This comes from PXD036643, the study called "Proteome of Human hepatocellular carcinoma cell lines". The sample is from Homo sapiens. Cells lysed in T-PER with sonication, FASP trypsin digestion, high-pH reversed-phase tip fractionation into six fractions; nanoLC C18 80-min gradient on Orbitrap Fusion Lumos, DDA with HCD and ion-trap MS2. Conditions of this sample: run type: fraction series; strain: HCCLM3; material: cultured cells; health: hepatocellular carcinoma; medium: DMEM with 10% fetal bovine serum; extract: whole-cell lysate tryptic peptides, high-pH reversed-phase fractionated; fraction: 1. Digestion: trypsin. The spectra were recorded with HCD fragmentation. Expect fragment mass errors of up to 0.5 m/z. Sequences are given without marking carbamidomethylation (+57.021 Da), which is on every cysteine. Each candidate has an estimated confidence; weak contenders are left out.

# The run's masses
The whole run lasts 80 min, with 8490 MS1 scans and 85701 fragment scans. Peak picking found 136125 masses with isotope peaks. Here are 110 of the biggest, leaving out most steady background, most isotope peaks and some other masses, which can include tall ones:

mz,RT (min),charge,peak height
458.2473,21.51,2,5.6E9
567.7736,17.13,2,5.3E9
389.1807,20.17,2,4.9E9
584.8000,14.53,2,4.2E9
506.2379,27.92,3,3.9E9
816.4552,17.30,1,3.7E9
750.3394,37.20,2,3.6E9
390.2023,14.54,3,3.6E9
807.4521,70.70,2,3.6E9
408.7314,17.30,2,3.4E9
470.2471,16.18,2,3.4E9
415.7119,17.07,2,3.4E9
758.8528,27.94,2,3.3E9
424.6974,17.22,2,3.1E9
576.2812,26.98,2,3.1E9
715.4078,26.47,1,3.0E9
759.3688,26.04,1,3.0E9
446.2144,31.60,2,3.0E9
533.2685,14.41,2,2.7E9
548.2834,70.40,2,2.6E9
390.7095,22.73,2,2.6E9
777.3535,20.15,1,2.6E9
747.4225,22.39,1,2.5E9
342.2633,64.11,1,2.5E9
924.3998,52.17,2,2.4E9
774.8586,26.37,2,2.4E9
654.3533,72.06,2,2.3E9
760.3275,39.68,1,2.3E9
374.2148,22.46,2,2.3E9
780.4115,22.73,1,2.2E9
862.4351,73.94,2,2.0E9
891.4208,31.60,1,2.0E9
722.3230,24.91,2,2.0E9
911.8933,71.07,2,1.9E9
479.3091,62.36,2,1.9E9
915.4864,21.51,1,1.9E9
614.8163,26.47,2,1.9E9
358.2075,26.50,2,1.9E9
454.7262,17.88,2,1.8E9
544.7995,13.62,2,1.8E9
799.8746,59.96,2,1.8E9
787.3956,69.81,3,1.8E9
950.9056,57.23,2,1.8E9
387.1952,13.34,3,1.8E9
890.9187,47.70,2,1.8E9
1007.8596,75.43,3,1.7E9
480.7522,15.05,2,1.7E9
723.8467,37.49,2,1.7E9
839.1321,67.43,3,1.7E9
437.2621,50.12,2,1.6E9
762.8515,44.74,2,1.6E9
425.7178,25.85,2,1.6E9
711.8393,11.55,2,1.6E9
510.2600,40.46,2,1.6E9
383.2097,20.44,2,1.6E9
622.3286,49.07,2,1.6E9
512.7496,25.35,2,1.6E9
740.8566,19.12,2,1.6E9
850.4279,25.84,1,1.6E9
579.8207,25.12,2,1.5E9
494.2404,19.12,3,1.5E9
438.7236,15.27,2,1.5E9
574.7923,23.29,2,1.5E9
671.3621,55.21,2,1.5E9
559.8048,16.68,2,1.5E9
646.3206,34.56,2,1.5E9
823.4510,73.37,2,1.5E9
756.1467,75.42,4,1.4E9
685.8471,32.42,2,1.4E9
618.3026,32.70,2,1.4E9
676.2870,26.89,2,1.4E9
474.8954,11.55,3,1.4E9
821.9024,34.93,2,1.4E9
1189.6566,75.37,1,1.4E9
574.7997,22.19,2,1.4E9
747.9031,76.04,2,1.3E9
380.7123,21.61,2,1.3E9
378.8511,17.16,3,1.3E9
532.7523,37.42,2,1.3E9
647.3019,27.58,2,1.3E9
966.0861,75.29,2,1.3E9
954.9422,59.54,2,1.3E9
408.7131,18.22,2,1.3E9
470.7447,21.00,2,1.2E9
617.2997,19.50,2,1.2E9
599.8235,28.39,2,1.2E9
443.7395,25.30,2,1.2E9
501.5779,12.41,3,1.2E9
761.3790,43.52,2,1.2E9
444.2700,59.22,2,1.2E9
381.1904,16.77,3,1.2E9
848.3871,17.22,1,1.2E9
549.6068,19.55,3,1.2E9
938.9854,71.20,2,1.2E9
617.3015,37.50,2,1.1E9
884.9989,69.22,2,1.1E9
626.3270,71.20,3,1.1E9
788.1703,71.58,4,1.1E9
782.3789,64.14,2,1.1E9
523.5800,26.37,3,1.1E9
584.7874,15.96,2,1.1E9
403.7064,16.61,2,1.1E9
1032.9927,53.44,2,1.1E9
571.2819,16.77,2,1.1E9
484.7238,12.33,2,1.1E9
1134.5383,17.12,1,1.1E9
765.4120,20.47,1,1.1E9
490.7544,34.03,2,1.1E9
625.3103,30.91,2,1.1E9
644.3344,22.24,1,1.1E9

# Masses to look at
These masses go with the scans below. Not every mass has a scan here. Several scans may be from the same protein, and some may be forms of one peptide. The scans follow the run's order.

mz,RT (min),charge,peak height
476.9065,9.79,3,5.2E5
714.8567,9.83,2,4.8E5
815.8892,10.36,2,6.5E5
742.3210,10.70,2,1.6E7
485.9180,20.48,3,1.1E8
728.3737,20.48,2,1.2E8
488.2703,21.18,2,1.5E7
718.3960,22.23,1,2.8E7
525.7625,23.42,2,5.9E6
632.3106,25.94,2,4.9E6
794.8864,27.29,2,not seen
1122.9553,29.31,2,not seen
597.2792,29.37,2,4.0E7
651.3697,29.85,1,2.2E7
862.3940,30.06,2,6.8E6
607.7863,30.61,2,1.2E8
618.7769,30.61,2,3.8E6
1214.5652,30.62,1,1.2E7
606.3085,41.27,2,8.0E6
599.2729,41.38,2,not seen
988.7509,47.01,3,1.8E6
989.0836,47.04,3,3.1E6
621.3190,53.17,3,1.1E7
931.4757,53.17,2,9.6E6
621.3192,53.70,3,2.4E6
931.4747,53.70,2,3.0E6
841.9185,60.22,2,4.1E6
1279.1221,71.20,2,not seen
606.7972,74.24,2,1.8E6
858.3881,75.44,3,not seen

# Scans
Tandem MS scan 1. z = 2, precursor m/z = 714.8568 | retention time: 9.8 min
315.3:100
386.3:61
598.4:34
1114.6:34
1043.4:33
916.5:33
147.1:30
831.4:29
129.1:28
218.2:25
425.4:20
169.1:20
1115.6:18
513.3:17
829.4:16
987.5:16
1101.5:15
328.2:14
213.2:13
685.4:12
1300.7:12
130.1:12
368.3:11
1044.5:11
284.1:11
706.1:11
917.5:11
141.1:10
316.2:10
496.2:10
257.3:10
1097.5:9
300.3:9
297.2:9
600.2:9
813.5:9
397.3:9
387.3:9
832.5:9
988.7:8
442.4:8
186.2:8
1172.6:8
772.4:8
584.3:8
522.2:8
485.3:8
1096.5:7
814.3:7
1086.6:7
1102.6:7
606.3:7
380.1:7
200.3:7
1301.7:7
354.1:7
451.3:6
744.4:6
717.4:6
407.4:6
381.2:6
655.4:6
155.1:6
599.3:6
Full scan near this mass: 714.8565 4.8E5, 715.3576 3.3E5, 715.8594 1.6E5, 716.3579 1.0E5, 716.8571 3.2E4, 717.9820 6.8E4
Ion assignments: y1 +K = 147.1, y2 +A = 218.2, y3 +P = 315.3, y4 +A = 386.3, y6 +PD = 598.4, y7 +S = 685.4, y8 +S = 772.4, y9 +G = 829.4, y10 +S = 916.5, y11 +A = 987.5, y12 +N = 1101.5, y13 +A = 1172.6, y15 +GA = 1300.7, b2 +KG = 186.2, b3 +A = 257.3, b4 +A = 328.2, b5 +N = 442.4, b6 +A = 513.3, b9 +SGS = 744.4, b10 +S = 831.4, b12 +PD = 1043.4, b13 +A = 1114.6, b14 2+ +P = 606.3, y1-H2O = 129.1, y2-H2O = 200.3, y3-H2O = 297.2, y4-H2O = 368.3, b2-NH3 = 169.1, b5-NH3 = 425.4, b6-NH3 = 496.2, b10-H2O = 813.5, b13-H2O = 1096.5, b13-NH3 = 1097.5, a4 = 300.3, a6 = 485.3, a13 = 1086.6, p-H2O 2+ = 706.1, y4 M+1 = 387.3, y6 M+1 = 599.3, b10 M+1 = 832.5, y10 M+1 = 917.5, y11 M+1 = 988.7, b12 M+1 = 1044.5, y12 M+1 = 1102.6, b13 M+1 = 1115.6, y15 M+1 = 1301.7
Possible peptides:
1. KGAANASGSSPDAPAK (0.99)

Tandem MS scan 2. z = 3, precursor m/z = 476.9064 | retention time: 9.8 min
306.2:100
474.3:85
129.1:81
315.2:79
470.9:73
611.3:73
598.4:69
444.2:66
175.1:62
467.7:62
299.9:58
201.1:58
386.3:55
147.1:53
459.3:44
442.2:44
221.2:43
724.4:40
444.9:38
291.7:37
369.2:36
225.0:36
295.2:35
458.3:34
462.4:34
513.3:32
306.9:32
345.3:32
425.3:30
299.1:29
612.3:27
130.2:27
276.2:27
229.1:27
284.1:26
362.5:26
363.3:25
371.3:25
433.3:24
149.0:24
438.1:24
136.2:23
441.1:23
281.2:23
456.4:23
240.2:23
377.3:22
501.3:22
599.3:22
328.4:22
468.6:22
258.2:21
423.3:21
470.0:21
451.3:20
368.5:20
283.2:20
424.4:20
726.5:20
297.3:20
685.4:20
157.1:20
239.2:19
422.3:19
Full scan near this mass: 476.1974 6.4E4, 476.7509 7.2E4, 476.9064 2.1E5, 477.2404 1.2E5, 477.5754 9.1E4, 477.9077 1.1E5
Same neutral mass as scan 1, in a different charge state and at about the same time. Shared peaks include scan 1's b5, b6, y1, y3, y4, y6 and y7.
Ion assignments: y1 +K = 147.1, y3 +PA = 315.2, y4 +A = 386.3, y5 +D = 501.3, y6 +P = 598.4, y7 +S = 685.4, b5 = 442.2, b6 +A = 513.3, b3-H2O = 239.2, b3-NH3 = 240.2, a3 = 229.1, y1-H2O or b3 2+ = 129.1, y6 M+1 = 599.3
Possible peptides:
1. KGAANASGSSPDAPAK (0.99)

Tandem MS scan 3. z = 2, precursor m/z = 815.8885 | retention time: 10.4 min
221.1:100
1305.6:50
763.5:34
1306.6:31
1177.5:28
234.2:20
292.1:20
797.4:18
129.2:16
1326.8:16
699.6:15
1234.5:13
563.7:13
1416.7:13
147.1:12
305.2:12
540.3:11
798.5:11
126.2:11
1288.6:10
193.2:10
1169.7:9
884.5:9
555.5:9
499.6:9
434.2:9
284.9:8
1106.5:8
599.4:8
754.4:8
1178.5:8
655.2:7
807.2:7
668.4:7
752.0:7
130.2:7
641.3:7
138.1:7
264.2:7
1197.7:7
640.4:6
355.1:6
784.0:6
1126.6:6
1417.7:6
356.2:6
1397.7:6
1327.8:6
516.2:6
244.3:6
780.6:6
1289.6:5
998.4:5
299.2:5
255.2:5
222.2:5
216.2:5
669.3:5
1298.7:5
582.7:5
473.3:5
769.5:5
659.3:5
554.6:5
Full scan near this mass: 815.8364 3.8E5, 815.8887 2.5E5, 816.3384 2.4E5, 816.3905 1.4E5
Ion assignments: y1 +K = 147.1, y2 +S = 234.2, y3 +A = 305.2, y4 +E = 434.2, b2 +RS = 244.3, b5 +PAQ = 540.3, b6 +Q = 668.4, b7 +E = 797.4, b8 +S = 884.5, b9 +N = 998.4, b10 +Q = 1126.6, b10 2+ = 563.7, b11 +A = 1197.7, b12 +E = 1326.8, b13 +A = 1397.7, b13 2+ = 699.6, y9-H2O 2+ = 473.3, a6 = 640.4, a7 = 769.5, a12 = 1298.7, a1 or y1-H2O = 129.2, b7 M+1 = 798.5, b12 M+1 = 1327.8
Possible peptides:
1. RSPAQQESNQAEASK (0.99)

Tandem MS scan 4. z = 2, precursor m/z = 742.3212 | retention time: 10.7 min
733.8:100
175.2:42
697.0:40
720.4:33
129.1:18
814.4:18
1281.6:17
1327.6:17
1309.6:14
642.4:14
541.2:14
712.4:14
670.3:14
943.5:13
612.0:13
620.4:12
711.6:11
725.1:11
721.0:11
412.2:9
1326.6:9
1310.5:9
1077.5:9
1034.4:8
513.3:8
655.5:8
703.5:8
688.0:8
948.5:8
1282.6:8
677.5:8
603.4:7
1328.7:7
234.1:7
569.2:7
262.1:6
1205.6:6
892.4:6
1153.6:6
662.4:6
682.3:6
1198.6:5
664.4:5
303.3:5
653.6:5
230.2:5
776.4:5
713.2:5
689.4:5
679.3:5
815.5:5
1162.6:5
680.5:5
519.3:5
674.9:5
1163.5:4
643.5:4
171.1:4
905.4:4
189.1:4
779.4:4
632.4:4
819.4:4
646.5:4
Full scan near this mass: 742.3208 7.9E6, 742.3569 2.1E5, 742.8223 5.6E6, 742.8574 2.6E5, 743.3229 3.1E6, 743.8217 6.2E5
Ion assignments: y1 +R = 175.2, y2 +Q = 303.3, y5 +LCT = 677.5, y6 +H = 814.4, y7 +E = 943.5, y9 2+ +KE[Cation:Na] = 612.0, y10 2+ +T = 662.4, b2 +CT = 262.1, b4 +KE[Cation:Na] = 541.2, b5 +E = 670.3, b10 = 1309.6, b10 2+ = 655.5, y8-NH3 = 1077.5, y9-NH3 = 1205.6, a2 = 234.1, a4 = 513.3, a6 = 779.4, a7 = 892.4, a10 = 1281.6, y6 M+1 = 815.5, b10 M+1 = 1310.5
Possible peptides:
1. CTKEEHLCTQR with a sodium ion in place of a proton (+21.982 Da) (unlocalised) (0.90)

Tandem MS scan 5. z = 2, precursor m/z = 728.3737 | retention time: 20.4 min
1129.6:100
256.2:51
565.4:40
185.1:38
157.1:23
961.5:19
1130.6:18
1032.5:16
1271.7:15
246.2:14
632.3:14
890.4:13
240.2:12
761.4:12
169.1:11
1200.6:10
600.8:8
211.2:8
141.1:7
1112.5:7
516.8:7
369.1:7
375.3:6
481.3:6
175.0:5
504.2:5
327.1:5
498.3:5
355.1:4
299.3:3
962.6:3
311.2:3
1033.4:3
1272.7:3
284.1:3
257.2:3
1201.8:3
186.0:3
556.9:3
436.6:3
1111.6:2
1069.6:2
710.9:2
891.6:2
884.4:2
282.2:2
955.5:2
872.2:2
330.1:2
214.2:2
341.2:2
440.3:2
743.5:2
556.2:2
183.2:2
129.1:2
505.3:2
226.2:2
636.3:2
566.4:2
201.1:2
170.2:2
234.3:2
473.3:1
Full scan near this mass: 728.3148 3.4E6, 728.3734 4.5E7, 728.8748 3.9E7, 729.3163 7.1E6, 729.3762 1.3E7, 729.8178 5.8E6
Ion assignments: y1 +R = 175.0, y2 +A = 246.2, y3 +E = 375.3, y4 +E = 504.2, y5 +K = 632.3, y6 +E = 761.4, y7 +E = 890.4, y8 +A = 961.5, y8 2+ = 481.3, y9 +A = 1032.5, y9 2+ = 516.8, y10 +P = 1129.6, y10 2+ = 565.4, y11 +A = 1200.6, y11 2+ = 600.8, y12 +A = 1271.7, b2 +AL = 185.1, b3 +A = 256.2, b4 +A = 327.1, y10-H2O = 1111.6, y10-NH3 = 1112.5, a4 = 299.3, y1-H2O or a2 = 157.1, y4 M+1 = 505.3, y7 M+1 = 891.6, y8 M+1 = 962.6, y9 M+1 = 1033.4, y10 M+1 = 1130.6, y11 M+1 = 1201.8, y12 M+1 = 1272.7
Possible peptides:
1. ALAAPAAEEKEEAR (0.99)

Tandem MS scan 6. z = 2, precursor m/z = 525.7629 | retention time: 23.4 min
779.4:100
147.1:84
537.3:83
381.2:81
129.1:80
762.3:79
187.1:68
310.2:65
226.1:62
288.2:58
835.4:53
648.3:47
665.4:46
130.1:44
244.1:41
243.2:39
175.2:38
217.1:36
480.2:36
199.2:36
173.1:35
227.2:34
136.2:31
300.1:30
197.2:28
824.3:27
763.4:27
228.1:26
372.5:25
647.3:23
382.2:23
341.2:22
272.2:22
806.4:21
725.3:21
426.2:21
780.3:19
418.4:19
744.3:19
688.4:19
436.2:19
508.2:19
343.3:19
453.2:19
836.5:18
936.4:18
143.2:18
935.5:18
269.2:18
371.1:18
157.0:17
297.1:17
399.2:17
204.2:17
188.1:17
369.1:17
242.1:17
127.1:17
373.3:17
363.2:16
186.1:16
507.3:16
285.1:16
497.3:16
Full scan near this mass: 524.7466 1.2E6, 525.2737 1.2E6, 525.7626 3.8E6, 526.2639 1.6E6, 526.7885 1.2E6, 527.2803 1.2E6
Ion assignments: y1 +R = 175.2, b2 +EL = 243.2, b5 +EYL = 648.3, b6 +N = 762.3, y2-NH3 = 272.2, b6-H2O = 744.3, imm. Y = 136.2, b6 M+1 = 763.4
Possible peptides:
1. ELEYLNNR (0.65)
2. LTGTSNNSAGK isolated at M+1 (0.15)

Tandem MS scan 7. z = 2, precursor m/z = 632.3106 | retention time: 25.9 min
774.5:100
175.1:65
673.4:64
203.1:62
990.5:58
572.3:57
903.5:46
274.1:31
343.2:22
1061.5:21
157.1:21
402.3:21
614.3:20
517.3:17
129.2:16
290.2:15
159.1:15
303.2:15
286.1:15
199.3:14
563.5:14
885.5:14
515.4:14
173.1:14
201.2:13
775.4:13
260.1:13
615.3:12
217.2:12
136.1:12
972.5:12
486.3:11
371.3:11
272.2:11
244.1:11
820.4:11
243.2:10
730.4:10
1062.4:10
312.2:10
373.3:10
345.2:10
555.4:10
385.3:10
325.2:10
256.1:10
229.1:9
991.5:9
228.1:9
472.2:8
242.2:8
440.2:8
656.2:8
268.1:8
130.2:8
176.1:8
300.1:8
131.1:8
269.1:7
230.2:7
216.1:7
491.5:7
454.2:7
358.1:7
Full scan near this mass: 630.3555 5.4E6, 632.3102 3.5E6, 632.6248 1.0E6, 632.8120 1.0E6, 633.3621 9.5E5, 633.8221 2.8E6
Ion assignments: y2 +QR = 303.2, y3 +V = 402.3, y4 +L = 515.4, y5 +G = 572.3, y6 +T = 673.4, y7 +T = 774.5, y8 +E = 903.5, y9 +S = 990.5, y10 +A = 1061.5, b2 +SD = 203.1, b3 +A = 274.1, y1-H2O = 157.1, y3-NH3 = 385.3, y8-H2O = 885.5, y9-H2O = 972.5, b3-H2O = 256.1, b4-H2O = 343.2, b5-H2O = 472.2, y1 or a2 = 175.1, y7 M+1 = 775.4, y9 M+1 = 991.5, y10 M+1 = 1062.4
Possible peptides:
1. SDASETTGLVQR (0.99)

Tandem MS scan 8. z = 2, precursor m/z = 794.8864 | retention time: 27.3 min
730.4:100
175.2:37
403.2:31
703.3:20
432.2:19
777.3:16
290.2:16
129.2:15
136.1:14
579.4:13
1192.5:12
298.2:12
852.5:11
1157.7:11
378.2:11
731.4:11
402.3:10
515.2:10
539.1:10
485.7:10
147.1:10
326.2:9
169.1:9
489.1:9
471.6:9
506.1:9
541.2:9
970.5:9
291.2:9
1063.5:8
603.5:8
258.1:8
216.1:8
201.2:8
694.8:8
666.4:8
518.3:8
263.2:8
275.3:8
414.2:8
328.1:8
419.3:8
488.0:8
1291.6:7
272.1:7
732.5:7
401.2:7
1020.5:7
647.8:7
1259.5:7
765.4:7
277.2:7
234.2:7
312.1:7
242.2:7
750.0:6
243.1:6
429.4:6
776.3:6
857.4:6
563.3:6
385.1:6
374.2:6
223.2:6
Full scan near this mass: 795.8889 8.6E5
Ion assignments: y1 +K = 147.1, y2 +S = 234.2, y4 +SG = 378.2, y5 +Q = 506.1, y9 = 1020.5, y10 +H = 1157.7, y10 2+ = 579.4, y11 2+ +H = 647.8, b3 +FFH = 432.2, b6 +HCQ = 857.4, b7 +L = 970.5, b7 2+ = 485.7, y1-H2O = 129.2, y2-H2O = 216.1, b2-H2O = 277.2, b3-H2O = 414.2, a4 = 541.2
Possible peptides:
1. FFHHCQLIQSGSK (0.99)

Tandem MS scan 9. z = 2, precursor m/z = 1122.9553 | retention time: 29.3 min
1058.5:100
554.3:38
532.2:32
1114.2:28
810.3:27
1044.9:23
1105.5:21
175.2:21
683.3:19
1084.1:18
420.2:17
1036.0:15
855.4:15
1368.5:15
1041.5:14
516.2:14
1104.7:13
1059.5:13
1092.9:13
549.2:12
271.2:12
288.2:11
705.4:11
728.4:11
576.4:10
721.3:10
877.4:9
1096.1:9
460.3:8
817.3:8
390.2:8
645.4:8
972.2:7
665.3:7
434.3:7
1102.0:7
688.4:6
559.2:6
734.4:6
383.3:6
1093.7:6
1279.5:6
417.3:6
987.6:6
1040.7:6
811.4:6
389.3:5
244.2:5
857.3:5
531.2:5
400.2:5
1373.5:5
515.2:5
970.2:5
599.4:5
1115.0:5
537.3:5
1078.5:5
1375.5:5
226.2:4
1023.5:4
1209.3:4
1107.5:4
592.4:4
Ion assignments: y1 +R = 175.2, y5 = 554.3, y6 +E = 683.3, y8 +GD = 855.4, y15 2+ = 857.3, b2 +MR = 288.2, b3 +E = 417.3, b4 +D = 532.2, b6 +YD = 810.3, b18 2+ = 1036.0, y5-NH3 = 537.3, y6-H2O = 665.3, b2-NH3 = 271.2, b4-NH3 = 515.2, b11-NH3 = 1373.5, a3 = 389.3, p-H2O 2+ = 1114.2, b6 M+1 = 811.4
Possible peptides:
1. MREDYDSVEQDGDEPGPQR, carrying a sodium ion in place of a proton (+21.982 Da) at an undetermined site (0.90)

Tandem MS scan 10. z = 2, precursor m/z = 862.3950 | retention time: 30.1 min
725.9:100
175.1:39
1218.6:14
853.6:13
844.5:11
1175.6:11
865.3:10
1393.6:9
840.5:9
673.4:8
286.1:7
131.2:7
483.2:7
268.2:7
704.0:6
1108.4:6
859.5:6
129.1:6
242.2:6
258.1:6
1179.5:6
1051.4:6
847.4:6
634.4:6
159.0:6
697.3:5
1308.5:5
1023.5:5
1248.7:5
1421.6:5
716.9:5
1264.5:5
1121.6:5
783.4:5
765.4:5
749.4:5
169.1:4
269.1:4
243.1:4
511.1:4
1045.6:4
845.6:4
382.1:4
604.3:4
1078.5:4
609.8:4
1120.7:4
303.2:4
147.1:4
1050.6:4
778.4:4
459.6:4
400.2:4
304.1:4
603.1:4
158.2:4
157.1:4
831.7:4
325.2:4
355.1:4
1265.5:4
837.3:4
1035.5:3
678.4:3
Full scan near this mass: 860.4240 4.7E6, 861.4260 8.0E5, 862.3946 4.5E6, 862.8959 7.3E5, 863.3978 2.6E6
Ion assignments: no ion series assigned
Possible peptides: unidentified

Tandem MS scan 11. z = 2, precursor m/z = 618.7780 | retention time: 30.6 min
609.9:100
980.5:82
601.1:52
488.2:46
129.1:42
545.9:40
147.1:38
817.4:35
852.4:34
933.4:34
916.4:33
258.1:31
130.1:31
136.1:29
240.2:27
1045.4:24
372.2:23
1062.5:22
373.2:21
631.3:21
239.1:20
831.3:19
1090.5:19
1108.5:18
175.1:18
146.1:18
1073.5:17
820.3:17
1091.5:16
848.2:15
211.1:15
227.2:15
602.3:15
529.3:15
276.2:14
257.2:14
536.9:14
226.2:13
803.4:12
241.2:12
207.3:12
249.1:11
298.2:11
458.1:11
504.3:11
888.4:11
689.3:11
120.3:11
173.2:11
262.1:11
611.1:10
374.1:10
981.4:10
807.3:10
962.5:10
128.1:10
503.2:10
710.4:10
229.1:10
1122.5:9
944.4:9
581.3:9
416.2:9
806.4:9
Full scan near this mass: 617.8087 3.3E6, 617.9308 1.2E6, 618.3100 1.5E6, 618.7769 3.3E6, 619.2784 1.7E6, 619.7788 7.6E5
Ion assignments: y1 +K = 147.1, y2 +E = 276.2, y7 = 817.4, y8 +Y = 980.5, y9 +Q = 1108.5, b2 +QQ = 257.2, b7 = 848.2, b9 +IE = 1090.5, y1-H2O = 129.1, y2-H2O = 258.1, b2-H2O = 239.1, b2-NH3 = 240.2, b7-NH3 = 831.3, b8-NH3 = 944.4, b9-NH3 = 1073.5, a2 = 229.1, a7 = 820.3, p-H2O 2+ = 609.9, imm. Y = 136.1, y8 M+1 = 981.4
Possible peptides:
1. QQYGEGYIEK + a sodium ion in place of a proton (+21.982 Da) (site open) (0.90)

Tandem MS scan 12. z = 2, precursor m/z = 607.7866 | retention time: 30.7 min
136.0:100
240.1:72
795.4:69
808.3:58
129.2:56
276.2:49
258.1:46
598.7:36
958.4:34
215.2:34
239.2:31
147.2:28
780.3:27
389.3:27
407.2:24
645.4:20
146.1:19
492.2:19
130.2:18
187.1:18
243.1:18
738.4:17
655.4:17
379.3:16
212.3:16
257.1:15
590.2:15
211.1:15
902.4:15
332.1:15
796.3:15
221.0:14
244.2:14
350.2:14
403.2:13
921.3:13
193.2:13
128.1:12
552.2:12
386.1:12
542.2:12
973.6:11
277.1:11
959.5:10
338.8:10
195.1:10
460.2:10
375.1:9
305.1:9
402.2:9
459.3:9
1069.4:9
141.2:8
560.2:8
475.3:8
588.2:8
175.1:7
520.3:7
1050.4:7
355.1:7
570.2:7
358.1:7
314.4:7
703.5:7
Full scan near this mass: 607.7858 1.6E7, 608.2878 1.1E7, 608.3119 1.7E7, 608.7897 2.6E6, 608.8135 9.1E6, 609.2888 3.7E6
Compared with scan 11, the neutral mass is about 21.98 Da lighter. Recurring here: scan 11's b2, y1 and y2. Shifted by that mass: scan 11's y7 to 795.4, y8 to 958.4.
Ion assignments: y1 +K = 147.2, y2 +E = 276.2, y3 +I = 389.3, y4 +Y = 552.2, y5 2+ +G = 305.1, y6 +E = 738.4, y7 +G = 795.4, y8 +Y = 958.4, b2 +QQ = 257.1, y1-H2O = 129.2, b2-H2O = 239.2, b2-NH3 = 240.1, b3-H2O = 402.2, b3-NH3 = 403.2, b4-H2O = 459.3, b4-NH3 = 460.2, b5-H2O = 588.2, b6-H2O = 645.4, b7-H2O = 808.3, b9-H2O = 1050.4, p-H2O 2+ = 598.7, imm. Y = 136.0, y7 M+1 = 796.3, y8 M+1 = 959.5
Possible peptides:
1. QQYGEGYIEK (0.99)

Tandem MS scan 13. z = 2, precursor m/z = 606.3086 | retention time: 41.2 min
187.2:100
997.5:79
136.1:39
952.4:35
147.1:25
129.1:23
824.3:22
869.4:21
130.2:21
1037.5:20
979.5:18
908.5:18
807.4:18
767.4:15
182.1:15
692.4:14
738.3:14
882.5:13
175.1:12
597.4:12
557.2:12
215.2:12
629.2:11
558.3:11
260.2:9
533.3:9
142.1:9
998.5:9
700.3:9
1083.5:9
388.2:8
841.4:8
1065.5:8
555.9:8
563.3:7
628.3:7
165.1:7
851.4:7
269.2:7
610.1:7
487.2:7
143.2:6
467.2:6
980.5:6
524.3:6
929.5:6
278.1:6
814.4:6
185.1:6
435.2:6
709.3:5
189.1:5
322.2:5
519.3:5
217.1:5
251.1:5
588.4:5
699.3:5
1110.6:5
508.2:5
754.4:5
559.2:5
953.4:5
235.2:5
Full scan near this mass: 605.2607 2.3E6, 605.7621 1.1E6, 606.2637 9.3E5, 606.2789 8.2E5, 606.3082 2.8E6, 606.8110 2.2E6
Ion assignments: y1 +K = 147.1, y2 +L = 260.2, y3 +K = 388.2, y6 +LE[Cation:Na]D = 767.4, y7 +D = 882.5, y8 +D = 997.5, y9 +I = 1110.6, y9 2+ = 555.9, b2 +TI = 215.2, b6 = 709.3, b7 +D = 824.3, b8 +K = 952.4, b9 +L = 1065.5, b9 2+ = 533.3, y1-H2O = 129.1, y8-H2O = 979.5, a2 = 187.2, a9 = 1037.5, p-H2O 2+ = 597.4, b8 M+1 = 953.4, y8 M+1 = 998.5
Possible peptides:
1. TIDDLEDKLK with a sodium ion in place of a proton (+21.982 Da); the site is not settled (0.90)

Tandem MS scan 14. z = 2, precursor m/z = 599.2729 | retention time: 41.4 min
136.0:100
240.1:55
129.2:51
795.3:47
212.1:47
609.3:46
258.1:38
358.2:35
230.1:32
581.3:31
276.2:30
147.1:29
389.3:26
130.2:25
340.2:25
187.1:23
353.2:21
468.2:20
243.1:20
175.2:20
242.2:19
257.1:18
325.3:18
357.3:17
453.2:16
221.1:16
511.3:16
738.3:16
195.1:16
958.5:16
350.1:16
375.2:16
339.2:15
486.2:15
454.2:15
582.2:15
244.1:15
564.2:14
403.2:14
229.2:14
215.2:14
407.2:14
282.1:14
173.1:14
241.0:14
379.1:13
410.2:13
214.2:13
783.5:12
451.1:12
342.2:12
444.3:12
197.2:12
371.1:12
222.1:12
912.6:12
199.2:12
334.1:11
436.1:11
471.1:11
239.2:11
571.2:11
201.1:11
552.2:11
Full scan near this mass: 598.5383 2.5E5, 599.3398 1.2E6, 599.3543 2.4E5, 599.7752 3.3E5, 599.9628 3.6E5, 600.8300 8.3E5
Against scan 12, this peptide measures about 17.03 Da lighter. The peaks in common include that scan's y1, y2, y3, y4, y6, y7 and y8. Moved by the same mass: that scan's b2 to 240.1.
Ion assignments: y1 +K = 147.1, y2 +E = 276.2, y3 +I = 389.3, y4 +Y = 552.2, y5 +G = 609.3, y6 +E = 738.3, y7 +G = 795.3, y8 +Y = 958.5, b2 +[Gln->pyro-Glu]-QQ = 240.1, b3 +Y = 403.2, y1-H2O = 129.2, y2-H2O = 258.1, b5-H2O = 571.2, a2 = 212.1, a3 = 375.2, imm. Y = 136.0
Possible peptides:
1. [Gln->pyro-Glu]-QQYGEGYIEK (0.99)

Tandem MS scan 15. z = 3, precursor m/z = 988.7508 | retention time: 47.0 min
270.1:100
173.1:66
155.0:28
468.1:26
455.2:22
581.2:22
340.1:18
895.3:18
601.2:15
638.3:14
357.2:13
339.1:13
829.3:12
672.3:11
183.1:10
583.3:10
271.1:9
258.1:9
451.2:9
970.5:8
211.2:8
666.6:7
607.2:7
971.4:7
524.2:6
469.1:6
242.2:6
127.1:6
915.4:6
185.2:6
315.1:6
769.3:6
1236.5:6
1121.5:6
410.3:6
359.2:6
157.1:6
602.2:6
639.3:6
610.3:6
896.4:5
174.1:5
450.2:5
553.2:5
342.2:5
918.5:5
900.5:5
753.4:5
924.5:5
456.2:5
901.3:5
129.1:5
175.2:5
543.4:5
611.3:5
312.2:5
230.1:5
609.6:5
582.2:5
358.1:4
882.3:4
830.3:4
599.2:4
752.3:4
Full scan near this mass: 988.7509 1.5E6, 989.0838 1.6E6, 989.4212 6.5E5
Ion assignments: y2 +GP = 173.1, y3 +P = 270.1, y4 +S = 357.2, b3 +NSH = 339.1, b4 +E = 468.1, b5 +L = 581.2, b6 +G = 638.3, b8 +PC = 895.3, b10 +PE = 1121.5, b11 +D = 1236.5, y2-H2O = 155.0, y4-NH3 = 340.1, b4-H2O = 450.2, b4-NH3 = 451.2, y4 M+1 = 358.1, b4 M+1 = 469.1, b5 M+1 = 582.2, b6 M+1 = 639.3, b8 M+1 = 896.4
Possible peptides:
1. NSHELGPCPEDGSDAPLEDSTADAAASPGP (0.90)

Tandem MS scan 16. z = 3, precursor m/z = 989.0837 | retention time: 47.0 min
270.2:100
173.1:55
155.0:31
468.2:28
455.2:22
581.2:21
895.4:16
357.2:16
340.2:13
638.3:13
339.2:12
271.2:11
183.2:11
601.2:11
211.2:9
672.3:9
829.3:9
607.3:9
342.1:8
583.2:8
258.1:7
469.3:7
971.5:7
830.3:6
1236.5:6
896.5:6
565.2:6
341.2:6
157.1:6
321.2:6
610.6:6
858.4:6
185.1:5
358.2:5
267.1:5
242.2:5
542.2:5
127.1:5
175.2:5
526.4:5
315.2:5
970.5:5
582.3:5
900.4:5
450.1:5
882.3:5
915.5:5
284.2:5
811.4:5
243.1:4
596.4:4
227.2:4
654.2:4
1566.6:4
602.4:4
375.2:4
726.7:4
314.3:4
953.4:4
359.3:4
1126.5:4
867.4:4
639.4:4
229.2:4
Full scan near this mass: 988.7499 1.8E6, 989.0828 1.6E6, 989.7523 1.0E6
Ion assignments: y2 +GP = 173.1, y3 +P = 270.2, y4 +S = 357.2, b3 +NSH = 339.2, b4 +E = 468.2, b5 +L = 581.2, b6 +G = 638.3, b8 +PC = 895.4, b11 +PED = 1236.5, b15 = 1566.6, b18 2+ +PLE = 953.4, y2-H2O = 155.0, y4-NH3 = 340.2, b2-NH3 = 185.1, b3-H2O = 321.2, b4-H2O = 450.1, a8 = 867.4, y4 M+1 = 358.2, b4 M+1 = 469.3, b5 M+1 = 582.3, b6 M+1 = 639.4, b8 M+1 = 896.5
Possible peptides:
1. NSHELGPCPEDGSDAPLEDSTADAAASPGP isolated at M+1 (0.90)

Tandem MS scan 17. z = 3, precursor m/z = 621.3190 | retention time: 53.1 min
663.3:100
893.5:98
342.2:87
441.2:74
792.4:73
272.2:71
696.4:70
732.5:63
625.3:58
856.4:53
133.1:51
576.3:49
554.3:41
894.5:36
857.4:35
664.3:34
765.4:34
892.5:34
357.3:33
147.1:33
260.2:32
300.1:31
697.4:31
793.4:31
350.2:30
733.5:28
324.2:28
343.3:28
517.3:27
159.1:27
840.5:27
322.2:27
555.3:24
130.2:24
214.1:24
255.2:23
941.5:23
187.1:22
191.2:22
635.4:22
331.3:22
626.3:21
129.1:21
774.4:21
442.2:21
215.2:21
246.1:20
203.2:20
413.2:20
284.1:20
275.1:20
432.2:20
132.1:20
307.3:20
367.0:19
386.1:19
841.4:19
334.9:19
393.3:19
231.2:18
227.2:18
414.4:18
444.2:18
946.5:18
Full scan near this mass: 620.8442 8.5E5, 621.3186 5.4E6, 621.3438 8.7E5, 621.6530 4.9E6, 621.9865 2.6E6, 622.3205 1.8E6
Ion assignments: y1 +K = 147.1, y2 +L = 260.2, y3 +A = 331.3, y4 +T = 432.2, y6 +GS = 576.3, y7 +S = 663.3, y8 +E = 792.4, y9 +T = 893.5, b3 +GFH = 342.2, b4 +V = 441.2, b5 +I = 554.3, b6 +A = 625.3, b7 +A = 696.4, b8 +C = 856.4, y1-H2O = 129.1, y8-H2O = 774.4, b2-H2O = 187.1, b3-H2O = 324.2, a4 = 413.2, b4 M+1 = 442.2, b6 M+1 = 626.3, y7 M+1 = 664.3, b7 M+1 = 697.4, y8 M+1 = 793.4, b8 M+1 = 857.4, y9 M+1 = 894.5
Possible peptides:
1. GFHVIAACLTESGSTALK (0.99)

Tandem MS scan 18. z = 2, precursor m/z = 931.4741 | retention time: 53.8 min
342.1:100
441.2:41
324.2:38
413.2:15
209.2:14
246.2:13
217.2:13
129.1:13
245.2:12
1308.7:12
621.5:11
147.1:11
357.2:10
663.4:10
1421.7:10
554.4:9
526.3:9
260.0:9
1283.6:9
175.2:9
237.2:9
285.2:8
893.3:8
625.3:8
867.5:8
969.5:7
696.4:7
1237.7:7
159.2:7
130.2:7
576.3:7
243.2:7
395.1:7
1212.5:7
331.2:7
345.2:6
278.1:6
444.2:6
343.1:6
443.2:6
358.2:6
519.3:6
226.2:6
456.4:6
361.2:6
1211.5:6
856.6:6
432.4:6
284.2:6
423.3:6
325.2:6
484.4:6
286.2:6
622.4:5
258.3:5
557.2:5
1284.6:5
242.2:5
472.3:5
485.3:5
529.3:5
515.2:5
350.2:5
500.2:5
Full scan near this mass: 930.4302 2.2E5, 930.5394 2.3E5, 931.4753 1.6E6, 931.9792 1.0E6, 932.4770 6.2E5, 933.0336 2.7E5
The same neutral mass as scan 17, in a different charge state. Shared peaks include that scan's b6, b7, y1, y2, y3, y4, y6 and y7.
Ion assignments: y1 +K = 147.1, y2 +L = 260.0, y3 +A = 331.2, y4 +T = 432.4, y5 +S = 519.3, y6 +G = 576.3, y7 +S = 663.4, y12 = 1237.7, y13 +A = 1308.7, y14 +I = 1421.7, b3 +GFH = 342.1, b4 +V = 441.2, b5 +I = 554.4, b6 +A = 625.3, b7 +A = 696.4, b9 +CL = 969.5, y1-H2O = 129.1, y2-H2O = 242.2, y2-NH3 = 243.2, b3-H2O = 324.2, b4-H2O = 423.3, a4 = 413.2, a5 = 526.3
Possible peptides:
1. GFHVIAACLTESGSTALK (0.99)

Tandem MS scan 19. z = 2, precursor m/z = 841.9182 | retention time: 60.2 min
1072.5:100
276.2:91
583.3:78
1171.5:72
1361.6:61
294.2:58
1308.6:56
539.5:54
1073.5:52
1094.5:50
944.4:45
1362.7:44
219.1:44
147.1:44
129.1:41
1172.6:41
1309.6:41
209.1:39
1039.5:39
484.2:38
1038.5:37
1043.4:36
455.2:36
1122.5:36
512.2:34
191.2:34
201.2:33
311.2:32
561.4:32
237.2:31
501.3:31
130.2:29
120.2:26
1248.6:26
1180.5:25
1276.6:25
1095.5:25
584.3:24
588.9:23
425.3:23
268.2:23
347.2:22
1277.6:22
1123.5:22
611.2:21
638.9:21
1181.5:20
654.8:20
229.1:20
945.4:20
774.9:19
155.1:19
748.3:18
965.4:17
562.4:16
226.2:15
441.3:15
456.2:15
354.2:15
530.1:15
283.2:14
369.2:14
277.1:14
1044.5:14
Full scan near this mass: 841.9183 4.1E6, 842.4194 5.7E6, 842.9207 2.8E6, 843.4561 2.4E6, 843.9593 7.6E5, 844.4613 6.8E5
Ion assignments: y1 +K = 147.1, y2 +F = 294.2, y5 +PGL = 561.4, y9 = 1072.5, y10 +V = 1171.5, y11 +H = 1308.6, y11 2+ = 654.8, b2 +AF = 219.1, b5 +GVH = 512.2, b6 +V = 611.2, b10 = 1122.5, b12 +PG = 1276.6, b12 2+ = 638.9, y1-H2O = 129.1, a2 = 191.2, a4 = 347.2, a6 = 583.3, a12 = 1248.6, b3 or y2-H2O = 276.2, imm. F = 120.2, y9 M+1 = 1073.5, b10 M+1 = 1123.5, y10 M+1 = 1172.6, b12 M+1 = 1277.6, y11 M+1 = 1309.6
Possible peptides:
1. AFGVHVSCIEPGLFK + a sodium ion in place of a proton (+21.982 Da) (site open) (0.90)

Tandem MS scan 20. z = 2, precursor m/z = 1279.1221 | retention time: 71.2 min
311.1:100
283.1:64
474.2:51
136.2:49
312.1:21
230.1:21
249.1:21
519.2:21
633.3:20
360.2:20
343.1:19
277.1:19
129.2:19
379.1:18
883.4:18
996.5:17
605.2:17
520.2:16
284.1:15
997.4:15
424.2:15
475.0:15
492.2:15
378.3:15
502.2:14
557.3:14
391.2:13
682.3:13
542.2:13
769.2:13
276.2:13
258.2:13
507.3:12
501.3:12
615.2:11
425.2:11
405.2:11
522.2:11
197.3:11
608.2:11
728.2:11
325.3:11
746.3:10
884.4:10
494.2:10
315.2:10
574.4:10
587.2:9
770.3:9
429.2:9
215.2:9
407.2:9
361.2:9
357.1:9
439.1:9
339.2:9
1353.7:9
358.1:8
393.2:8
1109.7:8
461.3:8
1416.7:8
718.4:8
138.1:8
Ion assignments: y2 +EK = 276.2, y3 +D = 391.2, y4 +K = 519.2, y5 +Y = 682.3, y6 +S = 769.2, y7 +N = 883.4, y8 +L = 996.5, y9 +I = 1109.7, y12 +GSY = 1416.7, b2 +YF = 311.1, b3 +Y = 474.2, b4 +L = 587.2, y1-H2O = 129.2, y4-NH3 = 502.2, a2 = 283.1, b3 M+1 = 475.0, y7 M+1 = 884.4
Possible peptides:
1. YFYLTQLPDGSYILNSYKDEK (0.99)

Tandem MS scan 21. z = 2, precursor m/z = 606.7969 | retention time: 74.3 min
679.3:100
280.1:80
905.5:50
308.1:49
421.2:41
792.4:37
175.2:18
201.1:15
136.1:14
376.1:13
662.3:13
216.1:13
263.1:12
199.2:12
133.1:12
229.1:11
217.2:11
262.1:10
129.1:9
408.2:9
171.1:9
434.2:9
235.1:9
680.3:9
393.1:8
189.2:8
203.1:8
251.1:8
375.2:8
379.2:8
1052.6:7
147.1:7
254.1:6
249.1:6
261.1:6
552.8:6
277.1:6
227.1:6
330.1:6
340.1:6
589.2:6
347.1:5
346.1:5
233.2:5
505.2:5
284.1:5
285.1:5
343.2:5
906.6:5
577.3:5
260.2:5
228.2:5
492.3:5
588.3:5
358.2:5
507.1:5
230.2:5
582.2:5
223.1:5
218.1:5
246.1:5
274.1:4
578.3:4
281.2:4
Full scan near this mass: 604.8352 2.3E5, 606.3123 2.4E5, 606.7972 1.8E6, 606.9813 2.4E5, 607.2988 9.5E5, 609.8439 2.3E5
Ion assignments: y1 +R = 175.2, y4 +MFE = 582.2, y5 +P = 679.3, y6 +L = 792.4, y7 +L = 905.5, y8 +F = 1052.6, b2 +CF = 308.1, b3 +L = 421.2, y3-NH3 = 434.2, y5-NH3 = 662.3, a1 = 133.1, a2 = 280.1, a3 = 393.1, y5 M+1 = 680.3, y7 M+1 = 906.6
Possible peptides:
1. CFLLPMFER (0.99)

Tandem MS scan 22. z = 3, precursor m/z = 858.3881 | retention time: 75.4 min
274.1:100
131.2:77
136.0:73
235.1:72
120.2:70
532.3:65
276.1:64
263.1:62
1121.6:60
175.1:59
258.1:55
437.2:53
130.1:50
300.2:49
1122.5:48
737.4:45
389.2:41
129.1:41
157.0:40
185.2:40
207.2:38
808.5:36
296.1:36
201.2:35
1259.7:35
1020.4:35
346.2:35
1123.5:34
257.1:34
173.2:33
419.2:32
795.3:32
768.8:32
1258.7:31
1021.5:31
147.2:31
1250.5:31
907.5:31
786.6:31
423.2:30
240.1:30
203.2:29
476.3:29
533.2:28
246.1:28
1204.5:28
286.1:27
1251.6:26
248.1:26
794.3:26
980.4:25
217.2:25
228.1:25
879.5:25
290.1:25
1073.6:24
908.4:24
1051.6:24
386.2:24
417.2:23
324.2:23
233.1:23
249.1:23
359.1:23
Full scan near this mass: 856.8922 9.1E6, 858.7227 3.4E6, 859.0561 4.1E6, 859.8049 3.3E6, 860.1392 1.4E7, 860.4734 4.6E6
Ion assignments: y1 +R = 175.1, y2 +D = 290.1, y3 +E = 419.2, y4 +L = 532.3, y15 2+ = 907.5, b2 +LA = 185.2, a4 = 386.2, a2 or y1-H2O = 157.0, imm. Y = 136.0, y4 M+1 = 533.2
Possible peptides:
1. LAQTGECDPEEIYQAAHQLEDR (0.80)

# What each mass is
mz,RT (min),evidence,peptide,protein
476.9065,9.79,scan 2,KGAANASGSSPDAPAK,TRIO
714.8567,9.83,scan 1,KGAANASGSSPDAPAK,TRIO
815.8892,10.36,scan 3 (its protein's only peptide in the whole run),RSPAQQESNQAEASK,FOXM1 (rests on one peptide)
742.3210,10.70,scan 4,CTKEEHLCTQR + a sodium ion in place of a proton (+21.982 Da) (site open),TPM3
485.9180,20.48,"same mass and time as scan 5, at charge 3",ALAAPAAEEKEEAR,SLC7A5
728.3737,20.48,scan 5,ALAAPAAEEKEEAR,SLC7A5
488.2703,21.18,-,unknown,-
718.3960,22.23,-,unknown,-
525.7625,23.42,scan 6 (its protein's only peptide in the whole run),ELEYLNNR (uncertain),"DRC1, if the peptide is right (rests on one peptide)"
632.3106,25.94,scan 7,SDASETTGLVQR,ARHGEF11
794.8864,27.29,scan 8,FFHHCQLIQSGSK,DOCK11
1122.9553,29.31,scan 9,"MREDYDSVEQDGDEPGPQR, carrying a sodium ion in place of a proton (+21.982 Da) at an undetermined site",RBM8A
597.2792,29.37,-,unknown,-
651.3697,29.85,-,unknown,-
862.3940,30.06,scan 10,unknown,-
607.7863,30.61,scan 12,QQYGEGYIEK,DHRS9
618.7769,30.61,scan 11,"QQYGEGYIEK and a sodium ion in place of a proton (+21.982 Da), position not fixed by the fragments",DHRS9
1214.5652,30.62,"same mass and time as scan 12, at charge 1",QQYGEGYIEK,DHRS9
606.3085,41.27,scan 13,"TIDDLEDKLK, carrying a sodium ion in place of a proton (+21.982 Da) at an undetermined site",TPM3
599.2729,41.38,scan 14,[Gln->pyro-Glu]-QQYGEGYIEK,DHRS9
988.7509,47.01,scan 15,NSHELGPCPEDGSDAPLEDSTADAAASPGP,ARHGEF11
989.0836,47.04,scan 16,NSHELGPCPEDGSDAPLEDSTADAAASPGP isolated at M+1,ARHGEF11
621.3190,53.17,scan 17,GFHVIAACLTESGSTALK,DHRS9
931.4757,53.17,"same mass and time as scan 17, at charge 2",GFHVIAACLTESGSTALK,DHRS9
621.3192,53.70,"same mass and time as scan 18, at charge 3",GFHVIAACLTESGSTALK,DHRS9
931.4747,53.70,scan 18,GFHVIAACLTESGSTALK,DHRS9
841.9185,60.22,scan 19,AFGVHVSCIEPGLFK with a sodium ion in place of a proton (+21.982 Da) (unlocalised),DHRS9
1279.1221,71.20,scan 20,YFYLTQLPDGSYILNSYKDEK,DOCK11
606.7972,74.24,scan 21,CFLLPMFER,DDX54
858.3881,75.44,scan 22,LAQTGECDPEEIYQAAHQLEDR (uncertain),"TRIO, if the peptide is right"

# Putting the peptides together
- Scans 4 and 13: 2 peptides of Isoform 2 of Tropomyosin alpha-3 chain (TPM3, P06753-2). These scans cover residues 216-236 of its 248 residues.
- Scans 7, 15 and 16: 2 peptides of Rho guanine nucleotide exchange factor 11 (ARHGEF11, O15085). These scans cover residues 35-46 and 1493-1522 of its 1522 residues.
- Scans 8 and 20: 2 peptides of Dedicator of cytokinesis protein 11 (DOCK11, Q5JSL3). These scans cover residues 192-212 and 831-843 of its 2073 residues.
- Scans 11, 12, 14, 17, 18 and 19: 3 peptides of Dehydrogenase/reductase SDR family member 9 (DHRS9, Q9BPW9). These scans cover residues 53-70, 196-210 and 236-245 of its 319 residues.